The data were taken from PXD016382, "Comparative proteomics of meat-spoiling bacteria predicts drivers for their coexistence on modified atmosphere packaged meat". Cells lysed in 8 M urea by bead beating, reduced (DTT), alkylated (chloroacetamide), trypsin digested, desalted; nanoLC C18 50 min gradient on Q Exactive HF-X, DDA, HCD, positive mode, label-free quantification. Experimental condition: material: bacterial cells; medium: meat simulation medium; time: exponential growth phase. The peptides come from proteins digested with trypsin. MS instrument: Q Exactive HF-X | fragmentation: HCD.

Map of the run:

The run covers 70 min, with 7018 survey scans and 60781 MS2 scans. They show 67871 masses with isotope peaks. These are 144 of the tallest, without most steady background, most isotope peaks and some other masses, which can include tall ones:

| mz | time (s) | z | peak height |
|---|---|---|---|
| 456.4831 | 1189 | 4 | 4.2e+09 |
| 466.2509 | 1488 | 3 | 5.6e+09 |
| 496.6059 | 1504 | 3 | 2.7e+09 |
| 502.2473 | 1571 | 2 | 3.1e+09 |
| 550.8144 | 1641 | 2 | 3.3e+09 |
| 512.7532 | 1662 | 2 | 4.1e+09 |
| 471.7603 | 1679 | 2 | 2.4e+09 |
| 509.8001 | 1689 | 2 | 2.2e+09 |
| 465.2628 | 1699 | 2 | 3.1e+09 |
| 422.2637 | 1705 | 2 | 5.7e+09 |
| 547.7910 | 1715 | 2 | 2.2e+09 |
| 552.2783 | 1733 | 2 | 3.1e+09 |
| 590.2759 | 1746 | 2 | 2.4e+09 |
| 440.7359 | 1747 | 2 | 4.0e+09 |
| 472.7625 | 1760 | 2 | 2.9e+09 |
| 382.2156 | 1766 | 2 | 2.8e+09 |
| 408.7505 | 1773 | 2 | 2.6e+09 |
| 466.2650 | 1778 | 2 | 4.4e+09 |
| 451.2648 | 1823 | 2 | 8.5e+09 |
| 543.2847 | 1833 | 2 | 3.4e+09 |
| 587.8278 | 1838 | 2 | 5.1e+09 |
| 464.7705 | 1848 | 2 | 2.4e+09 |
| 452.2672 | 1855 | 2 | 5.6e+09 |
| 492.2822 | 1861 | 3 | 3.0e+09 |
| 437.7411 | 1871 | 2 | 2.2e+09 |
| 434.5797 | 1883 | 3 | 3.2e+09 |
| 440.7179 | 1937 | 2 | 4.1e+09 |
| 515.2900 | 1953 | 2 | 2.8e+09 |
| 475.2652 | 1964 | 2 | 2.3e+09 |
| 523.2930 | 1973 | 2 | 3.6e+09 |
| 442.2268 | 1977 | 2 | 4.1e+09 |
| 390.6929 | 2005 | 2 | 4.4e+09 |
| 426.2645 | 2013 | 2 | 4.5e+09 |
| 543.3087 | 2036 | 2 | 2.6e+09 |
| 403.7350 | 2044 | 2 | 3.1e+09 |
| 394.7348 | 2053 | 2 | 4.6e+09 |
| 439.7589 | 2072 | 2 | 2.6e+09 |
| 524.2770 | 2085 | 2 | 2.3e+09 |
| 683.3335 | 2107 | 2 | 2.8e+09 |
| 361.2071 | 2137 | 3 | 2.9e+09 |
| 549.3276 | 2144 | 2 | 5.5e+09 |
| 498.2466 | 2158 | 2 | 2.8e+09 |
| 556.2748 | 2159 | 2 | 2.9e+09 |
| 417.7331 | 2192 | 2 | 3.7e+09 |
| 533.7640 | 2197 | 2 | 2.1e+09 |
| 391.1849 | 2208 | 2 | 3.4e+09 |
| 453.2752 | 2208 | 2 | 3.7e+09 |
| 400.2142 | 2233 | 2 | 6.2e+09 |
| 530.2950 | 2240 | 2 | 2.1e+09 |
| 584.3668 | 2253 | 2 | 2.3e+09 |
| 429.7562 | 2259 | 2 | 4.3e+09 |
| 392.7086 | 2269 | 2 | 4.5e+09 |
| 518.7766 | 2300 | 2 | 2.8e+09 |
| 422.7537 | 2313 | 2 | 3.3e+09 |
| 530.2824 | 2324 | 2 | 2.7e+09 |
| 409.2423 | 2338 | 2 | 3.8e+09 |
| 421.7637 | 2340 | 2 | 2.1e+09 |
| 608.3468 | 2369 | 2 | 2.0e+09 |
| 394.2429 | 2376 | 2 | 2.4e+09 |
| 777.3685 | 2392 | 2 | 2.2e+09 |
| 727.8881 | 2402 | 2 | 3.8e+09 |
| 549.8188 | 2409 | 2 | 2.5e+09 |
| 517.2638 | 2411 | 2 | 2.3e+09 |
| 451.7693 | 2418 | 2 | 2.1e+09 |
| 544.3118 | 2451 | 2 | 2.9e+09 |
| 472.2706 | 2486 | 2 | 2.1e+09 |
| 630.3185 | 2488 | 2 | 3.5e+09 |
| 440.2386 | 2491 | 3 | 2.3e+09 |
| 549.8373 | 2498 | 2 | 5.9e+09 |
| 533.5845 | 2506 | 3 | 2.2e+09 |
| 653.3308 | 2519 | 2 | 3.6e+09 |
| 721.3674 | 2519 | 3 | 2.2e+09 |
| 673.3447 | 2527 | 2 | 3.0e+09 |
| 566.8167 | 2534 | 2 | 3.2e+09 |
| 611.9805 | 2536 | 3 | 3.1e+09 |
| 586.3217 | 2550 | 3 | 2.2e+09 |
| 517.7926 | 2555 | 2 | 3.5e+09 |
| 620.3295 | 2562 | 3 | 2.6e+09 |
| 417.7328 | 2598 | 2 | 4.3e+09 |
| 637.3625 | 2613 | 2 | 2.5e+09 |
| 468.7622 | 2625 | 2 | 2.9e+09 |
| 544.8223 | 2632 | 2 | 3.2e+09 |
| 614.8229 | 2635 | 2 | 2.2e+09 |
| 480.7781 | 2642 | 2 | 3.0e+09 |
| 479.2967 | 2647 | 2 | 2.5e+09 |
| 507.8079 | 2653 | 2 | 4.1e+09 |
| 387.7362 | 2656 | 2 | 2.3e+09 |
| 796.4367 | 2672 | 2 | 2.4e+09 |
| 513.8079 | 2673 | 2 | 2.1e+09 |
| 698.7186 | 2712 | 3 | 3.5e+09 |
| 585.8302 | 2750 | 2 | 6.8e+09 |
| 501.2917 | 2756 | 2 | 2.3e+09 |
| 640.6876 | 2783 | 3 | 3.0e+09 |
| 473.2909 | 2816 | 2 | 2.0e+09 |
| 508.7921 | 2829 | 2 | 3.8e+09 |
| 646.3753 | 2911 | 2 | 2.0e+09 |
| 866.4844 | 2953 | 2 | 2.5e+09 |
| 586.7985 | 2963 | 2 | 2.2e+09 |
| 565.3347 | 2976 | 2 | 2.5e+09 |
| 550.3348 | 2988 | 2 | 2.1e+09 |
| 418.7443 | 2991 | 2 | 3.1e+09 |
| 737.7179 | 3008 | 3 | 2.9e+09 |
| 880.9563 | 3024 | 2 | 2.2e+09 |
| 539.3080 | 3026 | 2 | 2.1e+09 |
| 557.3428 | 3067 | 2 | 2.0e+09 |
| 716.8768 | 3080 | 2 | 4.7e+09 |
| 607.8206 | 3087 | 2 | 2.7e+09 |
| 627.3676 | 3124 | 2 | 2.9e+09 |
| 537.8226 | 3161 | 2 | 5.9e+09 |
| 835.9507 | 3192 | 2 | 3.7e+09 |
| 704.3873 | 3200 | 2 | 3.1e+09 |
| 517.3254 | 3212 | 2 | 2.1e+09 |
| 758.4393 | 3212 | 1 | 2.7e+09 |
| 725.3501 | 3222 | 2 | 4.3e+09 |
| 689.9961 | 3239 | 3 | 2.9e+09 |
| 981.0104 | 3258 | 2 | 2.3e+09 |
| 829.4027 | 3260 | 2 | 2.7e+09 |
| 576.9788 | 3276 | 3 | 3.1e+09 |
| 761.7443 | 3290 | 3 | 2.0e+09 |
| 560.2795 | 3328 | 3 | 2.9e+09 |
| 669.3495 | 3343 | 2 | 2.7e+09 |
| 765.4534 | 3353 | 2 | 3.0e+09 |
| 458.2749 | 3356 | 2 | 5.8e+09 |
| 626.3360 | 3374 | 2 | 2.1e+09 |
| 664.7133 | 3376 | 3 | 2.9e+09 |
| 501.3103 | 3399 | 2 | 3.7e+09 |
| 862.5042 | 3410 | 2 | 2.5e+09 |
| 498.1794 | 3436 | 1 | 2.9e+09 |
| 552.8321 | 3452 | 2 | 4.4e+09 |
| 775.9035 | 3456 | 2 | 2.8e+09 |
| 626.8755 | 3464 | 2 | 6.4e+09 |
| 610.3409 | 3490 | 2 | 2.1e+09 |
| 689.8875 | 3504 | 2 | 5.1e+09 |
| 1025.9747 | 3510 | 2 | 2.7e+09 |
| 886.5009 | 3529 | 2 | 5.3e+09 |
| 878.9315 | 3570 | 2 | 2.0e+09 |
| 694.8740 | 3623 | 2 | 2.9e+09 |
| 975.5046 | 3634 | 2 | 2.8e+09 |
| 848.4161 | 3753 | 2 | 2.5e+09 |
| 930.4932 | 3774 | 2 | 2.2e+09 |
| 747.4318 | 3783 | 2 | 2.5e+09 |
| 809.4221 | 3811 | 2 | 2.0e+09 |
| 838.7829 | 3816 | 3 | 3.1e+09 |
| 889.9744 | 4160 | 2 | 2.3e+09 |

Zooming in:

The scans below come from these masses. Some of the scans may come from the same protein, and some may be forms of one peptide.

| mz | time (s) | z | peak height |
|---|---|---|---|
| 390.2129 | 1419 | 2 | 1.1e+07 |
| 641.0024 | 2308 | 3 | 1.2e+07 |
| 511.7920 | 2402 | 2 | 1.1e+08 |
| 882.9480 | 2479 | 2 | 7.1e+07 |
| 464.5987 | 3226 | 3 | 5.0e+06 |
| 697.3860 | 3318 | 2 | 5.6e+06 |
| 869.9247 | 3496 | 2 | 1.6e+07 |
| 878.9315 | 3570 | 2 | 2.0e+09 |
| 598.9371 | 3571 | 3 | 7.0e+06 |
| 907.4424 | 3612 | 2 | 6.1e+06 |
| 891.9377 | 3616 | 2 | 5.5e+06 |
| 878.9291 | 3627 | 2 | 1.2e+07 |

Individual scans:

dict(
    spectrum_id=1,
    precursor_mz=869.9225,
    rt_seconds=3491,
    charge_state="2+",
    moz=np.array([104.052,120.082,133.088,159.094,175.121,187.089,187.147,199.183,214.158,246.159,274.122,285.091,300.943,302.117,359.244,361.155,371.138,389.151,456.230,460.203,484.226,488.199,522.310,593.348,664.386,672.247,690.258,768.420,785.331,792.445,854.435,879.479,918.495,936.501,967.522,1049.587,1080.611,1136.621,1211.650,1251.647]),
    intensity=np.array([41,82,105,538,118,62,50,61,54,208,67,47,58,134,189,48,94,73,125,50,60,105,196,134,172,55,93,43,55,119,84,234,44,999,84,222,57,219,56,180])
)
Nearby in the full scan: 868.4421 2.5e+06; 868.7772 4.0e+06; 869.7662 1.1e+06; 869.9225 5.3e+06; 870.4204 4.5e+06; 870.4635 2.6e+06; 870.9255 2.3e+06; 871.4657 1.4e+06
Peak annotations: y9 936.501, immonium W 159.094, y8 879.479, y10 1049.587, y11 1136.621, y2 246.159, y4 522.310, y3 359.244, y12 1251.647, y6 664.386, y5 593.348, b3 302.117, y7 792.445, y1 175.121, b4 488.199, internal WDS-18 371.138, b6 690.258, immonium F 120.082, internal WDS 389.151, a3 274.122, b7-18 785.331, b6-18 672.247, a4 460.203, y9-18 918.495
Sequence: D[-18.0106]GFWDSLGSQAAYIAR, probability 0.85

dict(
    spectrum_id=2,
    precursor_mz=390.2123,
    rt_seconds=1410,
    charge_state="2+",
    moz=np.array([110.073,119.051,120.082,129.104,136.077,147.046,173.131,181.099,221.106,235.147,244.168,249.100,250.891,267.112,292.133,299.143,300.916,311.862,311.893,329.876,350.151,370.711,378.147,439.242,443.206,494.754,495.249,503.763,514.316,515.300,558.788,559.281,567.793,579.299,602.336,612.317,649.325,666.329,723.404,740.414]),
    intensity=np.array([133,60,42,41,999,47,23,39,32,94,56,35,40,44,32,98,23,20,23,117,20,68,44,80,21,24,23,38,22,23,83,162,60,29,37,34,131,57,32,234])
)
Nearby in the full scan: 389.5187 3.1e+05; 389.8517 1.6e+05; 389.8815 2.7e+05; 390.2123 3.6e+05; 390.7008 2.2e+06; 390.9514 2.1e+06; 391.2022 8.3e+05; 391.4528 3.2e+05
Peak annotations: y6 666.329, y5 579.299, a2 173.131
Sequence: ISSM[+15.9949]VAR, probability 0.90

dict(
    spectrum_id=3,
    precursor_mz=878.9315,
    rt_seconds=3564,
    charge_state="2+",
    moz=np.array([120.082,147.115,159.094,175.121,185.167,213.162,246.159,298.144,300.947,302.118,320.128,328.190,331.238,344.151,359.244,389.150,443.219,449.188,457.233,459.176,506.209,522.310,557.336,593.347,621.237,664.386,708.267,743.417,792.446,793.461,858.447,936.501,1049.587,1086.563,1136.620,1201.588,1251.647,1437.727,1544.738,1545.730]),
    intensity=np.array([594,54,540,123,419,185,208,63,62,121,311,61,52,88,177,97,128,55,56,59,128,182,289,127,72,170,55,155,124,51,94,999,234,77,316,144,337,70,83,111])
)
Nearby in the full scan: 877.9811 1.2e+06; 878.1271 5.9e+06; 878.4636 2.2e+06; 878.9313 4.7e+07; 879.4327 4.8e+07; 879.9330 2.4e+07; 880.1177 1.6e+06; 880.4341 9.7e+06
Against scan 1, this peptide measures about 18.02 Da heavier. Recurring here: that scan's y4, y5, y6, y7, y9, y10, y11 and y12. Moved by the same mass: that scan's b3 to 320.128, b4 to 506.209, b6 to 708.267.
Peak annotations: y9 936.501, immonium F 120.082, immonium W 159.094, y12 1251.647, y11 1136.620, b3 320.128, y10 1049.587, y2 246.159, y4 522.310, y3 359.244, y6 664.386, b4 506.209, y5 593.347, y7 792.446, y1 175.121, b3-18 302.118, internal WDS 389.150, b5 621.237, y13 1437.727, b6 708.267, internal FWD 449.188
Sequence: DGFWDSLGSQAAYIAR, probability 0.99

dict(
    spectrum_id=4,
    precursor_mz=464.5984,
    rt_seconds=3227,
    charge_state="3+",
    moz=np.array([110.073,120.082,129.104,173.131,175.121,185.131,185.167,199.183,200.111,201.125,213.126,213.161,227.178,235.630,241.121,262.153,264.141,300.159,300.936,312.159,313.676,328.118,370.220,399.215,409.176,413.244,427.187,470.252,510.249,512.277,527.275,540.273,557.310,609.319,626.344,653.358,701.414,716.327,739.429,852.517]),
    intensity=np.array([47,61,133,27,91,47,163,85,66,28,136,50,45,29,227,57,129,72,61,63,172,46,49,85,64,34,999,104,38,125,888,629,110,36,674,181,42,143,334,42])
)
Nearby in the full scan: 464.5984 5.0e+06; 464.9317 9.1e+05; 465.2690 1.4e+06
Peak annotations: b4 427.187, y5 527.275, y6 626.344, b5 540.273, y7 739.429, b2 241.121, b6 653.358, y6^2 313.676, internal IV-28 185.167, a2 213.126, y5^2 264.141, a5 512.277, y4 470.252, y1 175.121, y3 399.215, internal LI-28 199.183, internal ADL 300.159, y3^2 200.111, b4-18 409.176, b3 312.159, y2 262.153, internal IV 213.161, y7^2 370.220, immonium H 110.073, internal LI 227.178, y8 852.517, y5-17 510.249, y6-17 609.319, internal ADLI 413.244, y4^2 235.630
Sequence: [+26.0157]-VDADLIIVGAHSR, probability 0.90

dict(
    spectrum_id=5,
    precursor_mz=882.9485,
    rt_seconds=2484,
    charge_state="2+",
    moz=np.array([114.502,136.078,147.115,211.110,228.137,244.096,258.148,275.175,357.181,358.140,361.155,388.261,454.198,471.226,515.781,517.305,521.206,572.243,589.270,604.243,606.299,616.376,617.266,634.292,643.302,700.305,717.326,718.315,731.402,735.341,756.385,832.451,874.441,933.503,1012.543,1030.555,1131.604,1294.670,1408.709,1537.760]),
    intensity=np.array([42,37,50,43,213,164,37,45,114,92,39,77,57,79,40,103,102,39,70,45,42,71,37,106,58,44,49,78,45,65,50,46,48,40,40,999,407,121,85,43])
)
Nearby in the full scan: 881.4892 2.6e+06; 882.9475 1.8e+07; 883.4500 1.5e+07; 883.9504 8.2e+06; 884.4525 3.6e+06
Peak annotations: y9 1030.555, y10 1131.604, b2 228.137, internal NE 244.096, y11 1294.670, b3 357.181, b5 634.292, y4 517.305, internal NENY 521.206, internal NEN 358.140, y12 1408.709, b4 471.226, b6-17 718.315, y3 388.261, y5 616.376, b6 735.341, internal PTTDVE 643.302, b4-17 454.198, y1 147.115, b6-18 717.326, precursor-17^2 874.441, y7 832.451, y6 731.402, y2 275.175, y13 1537.760, b2-17 211.110, a5 606.299, y8 933.503, y9^2 515.781, y9-18 1012.543, b5-17 617.266, immonium Y 136.078, y2-17 258.148
Sequence: INENYTPTTDVELQK, probability 0.99

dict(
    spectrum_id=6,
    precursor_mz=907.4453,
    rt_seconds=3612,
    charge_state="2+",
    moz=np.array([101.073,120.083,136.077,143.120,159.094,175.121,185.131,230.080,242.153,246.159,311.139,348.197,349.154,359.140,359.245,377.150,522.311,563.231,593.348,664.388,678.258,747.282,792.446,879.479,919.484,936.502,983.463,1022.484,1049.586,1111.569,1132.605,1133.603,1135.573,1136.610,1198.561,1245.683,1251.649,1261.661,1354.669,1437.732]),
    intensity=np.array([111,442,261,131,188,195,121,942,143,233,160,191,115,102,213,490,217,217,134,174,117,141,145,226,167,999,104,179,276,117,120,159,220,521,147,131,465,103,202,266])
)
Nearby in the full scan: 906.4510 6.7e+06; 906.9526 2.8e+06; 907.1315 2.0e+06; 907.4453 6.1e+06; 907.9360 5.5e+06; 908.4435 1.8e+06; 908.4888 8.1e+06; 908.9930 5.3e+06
Compared with scan 3, the neutral mass is about 57.03 Da heavier. Shared peaks include scan 3's y5, y6, y7, y9, y10, y11, y12 and y13. Moved by the same mass: that scan's b3 to 377.150, b4 to 563.231, b5 to 678.258.
Peak annotations: y9 936.502, b2 230.080, y11 1136.610, b3 377.150, y12 1251.649, immonium F 120.083, y10 1049.586, y13 1437.732, immonium Y 136.077, y2 246.159, y8 879.479, b4 563.231, y4 522.311, y3 359.245, y1 175.121, internal AYI 348.197, immonium W 159.094, y6 664.388, y9-17 919.484, y7 792.446, b6-18 747.282, y5 593.348, internal IA 185.131, b5 678.258, a3 349.154, immonium Q 101.073, b3-18 359.140
Sequence: [+57.0215]-DGFWDSLGSQAAYIAR, probability 0.75

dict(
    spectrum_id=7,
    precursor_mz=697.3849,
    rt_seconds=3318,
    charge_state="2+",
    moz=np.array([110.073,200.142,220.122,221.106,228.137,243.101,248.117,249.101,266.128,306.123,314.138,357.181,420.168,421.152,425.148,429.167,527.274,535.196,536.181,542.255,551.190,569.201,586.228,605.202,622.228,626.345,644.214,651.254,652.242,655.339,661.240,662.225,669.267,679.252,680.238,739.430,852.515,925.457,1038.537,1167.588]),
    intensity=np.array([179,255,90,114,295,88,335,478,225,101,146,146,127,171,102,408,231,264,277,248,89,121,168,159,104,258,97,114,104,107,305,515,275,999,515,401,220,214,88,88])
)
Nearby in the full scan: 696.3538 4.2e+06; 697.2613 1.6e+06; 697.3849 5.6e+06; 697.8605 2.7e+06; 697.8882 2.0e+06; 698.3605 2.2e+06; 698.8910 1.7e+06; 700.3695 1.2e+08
Against scan 4, the neutral mass is about 1.98 Da heavier. The peaks in common include scan 4's y5, y6, y7 and y8. Shifted by that mass: scan 4's b2 to 243.101, b3 to 314.138, b4 to 429.167, b5 to 542.255, b6 to 655.339.
Peak annotations: b4 429.167, y7 739.430, internal VGA 228.137, y6 626.345, b5 542.255, y5 527.274, internal GAH 266.128, y8 852.515, immonium H 110.073, b3 314.138, b6 655.339, b2 243.101
Sequence: [+27.9949]-VDADLIIVGAHSR, probability 0.90

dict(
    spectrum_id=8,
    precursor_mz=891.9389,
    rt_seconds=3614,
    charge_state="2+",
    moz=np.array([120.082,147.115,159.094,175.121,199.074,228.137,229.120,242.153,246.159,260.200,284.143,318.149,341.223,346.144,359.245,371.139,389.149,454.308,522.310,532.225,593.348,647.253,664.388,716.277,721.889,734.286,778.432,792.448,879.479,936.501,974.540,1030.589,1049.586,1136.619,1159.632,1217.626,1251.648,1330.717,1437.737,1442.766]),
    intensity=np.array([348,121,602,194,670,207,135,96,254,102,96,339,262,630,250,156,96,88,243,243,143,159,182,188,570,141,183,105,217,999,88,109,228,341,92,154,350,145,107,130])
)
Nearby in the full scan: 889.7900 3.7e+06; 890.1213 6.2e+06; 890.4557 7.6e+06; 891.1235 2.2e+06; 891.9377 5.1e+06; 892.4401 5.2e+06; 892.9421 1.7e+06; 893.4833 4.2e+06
Relative to scan 3, the neutral mass is about 26.01 Da heavier. The peaks in common include that scan's y5, y6, y7, y9, y10, y11, y12 and y13. Shifted by that mass: that scan's b3 to 346.144, b4 to 532.225, b5 to 647.253, b6 to 734.286.
Peak annotations: y9 936.501, b2 199.074, b3 346.144, immonium W 159.094, y12 1251.648, immonium F 120.082, y11 1136.619, a3 318.149, y2 246.159, y3 359.245, b4 532.225, y4 522.310, y10 1049.586, y8 879.479, y1 175.121, b6-18 716.277, y6 664.388, b5 647.253, internal WDS-18 371.139, y5 593.348, b6 734.286, y13 1437.737, y7 792.448, internal WDS 389.149
Sequence: [+26.0157]-DGFWDSLGSQAAYIAR, probability 0.90

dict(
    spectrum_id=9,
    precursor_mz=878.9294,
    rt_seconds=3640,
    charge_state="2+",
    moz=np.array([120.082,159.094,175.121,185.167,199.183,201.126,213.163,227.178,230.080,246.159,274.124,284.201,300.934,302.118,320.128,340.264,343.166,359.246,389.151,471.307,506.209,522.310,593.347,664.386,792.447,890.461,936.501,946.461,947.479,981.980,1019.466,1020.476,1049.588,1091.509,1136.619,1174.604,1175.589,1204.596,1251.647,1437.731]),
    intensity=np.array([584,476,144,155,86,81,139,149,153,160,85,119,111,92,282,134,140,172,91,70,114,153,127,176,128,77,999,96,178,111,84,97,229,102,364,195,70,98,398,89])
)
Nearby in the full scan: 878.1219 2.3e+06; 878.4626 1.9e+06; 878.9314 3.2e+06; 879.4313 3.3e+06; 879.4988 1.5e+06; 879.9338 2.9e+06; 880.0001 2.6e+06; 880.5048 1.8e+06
Same precursor as scan 3. The peaks in common include scan 3's y5, y6, y7, y9, y10, y11, y12 and y13.
Peak annotations: y9 936.501, immonium F 120.082, immonium W 159.094, y12 1251.647, y11 1136.619, b3 320.128, y10 1049.588, y6 664.386, y3 359.246, y2 246.159, y4 522.310, y1 175.121, y7 792.447, y5 593.347, b4 506.209, b3-18 302.118, internal WDS 389.151, y13 1437.731, internal SL 201.126
Sequence: DGFWDSLGSQAAYIAR, probability 0.99

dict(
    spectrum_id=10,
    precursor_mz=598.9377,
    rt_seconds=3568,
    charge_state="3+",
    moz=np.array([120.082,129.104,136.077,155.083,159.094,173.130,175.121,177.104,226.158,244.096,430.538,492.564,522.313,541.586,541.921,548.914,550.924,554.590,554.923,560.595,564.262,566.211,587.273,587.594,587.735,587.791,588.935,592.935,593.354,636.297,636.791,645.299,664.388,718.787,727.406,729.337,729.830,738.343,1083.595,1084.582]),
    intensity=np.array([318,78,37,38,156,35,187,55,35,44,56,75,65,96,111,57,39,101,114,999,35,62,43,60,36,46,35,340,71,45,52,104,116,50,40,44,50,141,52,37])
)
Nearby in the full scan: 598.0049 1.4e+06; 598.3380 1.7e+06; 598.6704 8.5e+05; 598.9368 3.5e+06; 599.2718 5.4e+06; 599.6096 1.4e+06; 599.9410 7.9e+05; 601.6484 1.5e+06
Peak annotations: y15^3 560.595, precursor-18^3 592.935, immonium F 120.082, y1 175.121, immonium W 159.094, y13^2 738.343, y6 664.388, y14^3 M+1 541.921, y12^2 645.299, y14^3 541.586, y13^3 492.564, y5 593.354, y4 522.313, y12-17^2 636.791, y13-17^2 729.830, y12-18^2 636.297, y13-18^2 729.337, immonium Y 136.077
Sequence: DGFWDSLGSQAAYIAR + a calcium ion in place of two protons (+37.947 Da) (site open), probability 0.40

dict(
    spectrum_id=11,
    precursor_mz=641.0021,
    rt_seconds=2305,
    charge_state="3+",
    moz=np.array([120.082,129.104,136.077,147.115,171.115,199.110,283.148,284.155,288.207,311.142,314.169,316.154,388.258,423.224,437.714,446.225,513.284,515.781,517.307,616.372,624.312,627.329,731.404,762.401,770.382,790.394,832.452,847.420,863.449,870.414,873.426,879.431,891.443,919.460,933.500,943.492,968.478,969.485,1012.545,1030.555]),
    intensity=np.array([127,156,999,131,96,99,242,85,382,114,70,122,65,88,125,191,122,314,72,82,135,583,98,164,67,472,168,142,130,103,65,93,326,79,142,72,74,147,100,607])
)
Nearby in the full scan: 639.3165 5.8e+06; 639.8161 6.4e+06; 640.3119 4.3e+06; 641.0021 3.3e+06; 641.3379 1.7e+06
Against scan 5, the neutral mass is about 156.10 Da heavier. The peaks in common include scan 5's y3, y4, y5, y6, y7, y8, y9 and y9^2. Moved by the same mass: scan 5's b3 to 513.284 (b4 here), b4 to 627.329 (b5 here), b5 to 790.394 (b6 here), b6 to 891.443 (b7 here).
Peak annotations: immonium Y 136.077, y9 1030.555, b5 627.329, b6 790.394, b7 891.443, y9^2 515.781, b7^2 446.225, y7 832.452, a6 762.401, y1-18 129.104, y8 933.500, y1 147.115, a7 863.449, b7-17^2 437.714, b4 513.284, internal TDV 316.154, y9-18 1012.545, internal TP 199.110, y6 731.404, internal TP-28 171.115, b15-17^2 879.431, y5 616.372, y4 517.307, b5^2 314.169, b7-18 873.426, y3 388.258
Sequence: RINENYTPTTDVELQK, probability 0.99

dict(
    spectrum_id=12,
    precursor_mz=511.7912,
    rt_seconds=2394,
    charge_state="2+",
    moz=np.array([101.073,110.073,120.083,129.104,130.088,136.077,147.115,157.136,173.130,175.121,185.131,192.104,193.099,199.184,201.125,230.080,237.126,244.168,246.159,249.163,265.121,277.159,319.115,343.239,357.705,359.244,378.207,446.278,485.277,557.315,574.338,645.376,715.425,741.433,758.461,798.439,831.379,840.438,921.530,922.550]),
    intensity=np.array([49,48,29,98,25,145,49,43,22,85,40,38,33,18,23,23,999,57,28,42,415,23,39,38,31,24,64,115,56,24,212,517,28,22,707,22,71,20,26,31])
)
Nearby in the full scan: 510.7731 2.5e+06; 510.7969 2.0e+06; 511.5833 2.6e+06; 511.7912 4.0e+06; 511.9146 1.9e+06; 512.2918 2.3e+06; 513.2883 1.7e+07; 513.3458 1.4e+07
Peak annotations: a2 237.126, y7 758.461, y6 645.376, b2 265.121, y5 574.338, immonium Y 136.077, y4 446.278, y1 175.121, b3 378.207, immonium Q 101.073, internal LA-28 157.136, internal YL-28 249.163, internal LA 185.131, y2 246.159, y8 921.530, y3 359.244, y5-17 557.315, internal SL 201.125, internal YL 277.159, internal SL-28 173.130, y7-17 741.433
Sequence: TYLAQSLAR, probability 0.99

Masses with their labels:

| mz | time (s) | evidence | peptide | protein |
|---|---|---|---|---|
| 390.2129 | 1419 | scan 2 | ISSM[+15.9949]VAR | Universal stress protein (A0AB35FY81) |
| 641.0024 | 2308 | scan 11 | RINENYTPTTDVELQK | clpX |
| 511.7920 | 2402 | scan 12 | TYLAQSLAR | clpX |
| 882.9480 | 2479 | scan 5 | INENYTPTTDVELQK | clpX |
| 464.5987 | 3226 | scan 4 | [+26.0157]-VDADLIIVGAHSR | Universal stress protein (A0AB35FY81) |
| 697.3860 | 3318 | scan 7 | [+27.9949]-VDADLIIVGAHSR | Universal stress protein (A0AB35FY81) |
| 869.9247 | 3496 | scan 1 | D[-18.0106]GFWDSLGSQAAYIAR | Universal stress protein (A0AB35FY81) |
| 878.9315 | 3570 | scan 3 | DGFWDSLGSQAAYIAR | Universal stress protein (A0AB35FY81) |
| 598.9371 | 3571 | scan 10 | DGFWDSLGSQAAYIAR with a calcium ion in place of two protons (+37.947 Da); the site is not settled (only a guess) | Universal stress protein (A0AB35FY81), if the peptide is right |
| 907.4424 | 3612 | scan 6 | [+57.0215]-DGFWDSLGSQAAYIAR (uncertain) | Universal stress protein (A0AB35FY81), if the peptide is right |
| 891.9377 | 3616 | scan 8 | [+26.0157]-DGFWDSLGSQAAYIAR | Universal stress protein (A0AB35FY81) |
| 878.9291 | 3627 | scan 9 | DGFWDSLGSQAAYIAR | Universal stress protein (A0AB35FY81) |

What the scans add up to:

- Scans 1, 2, 3, 4, 7, 8 and 9: 3 peptides of Universal stress protein (KII88_02710, A0AB35FY81). These scans cover residues 114-142 and 146-152 of its 155 residues. Scans 6 and 10 may belong here too.
- Scans 5, 11 and 12: 3 peptides of ATP-dependent Clp protease ATP-binding subunit ClpX (clpX, A0AB35FYZ7). These scans cover residues 99-114 and 128-136 of its 418 residues.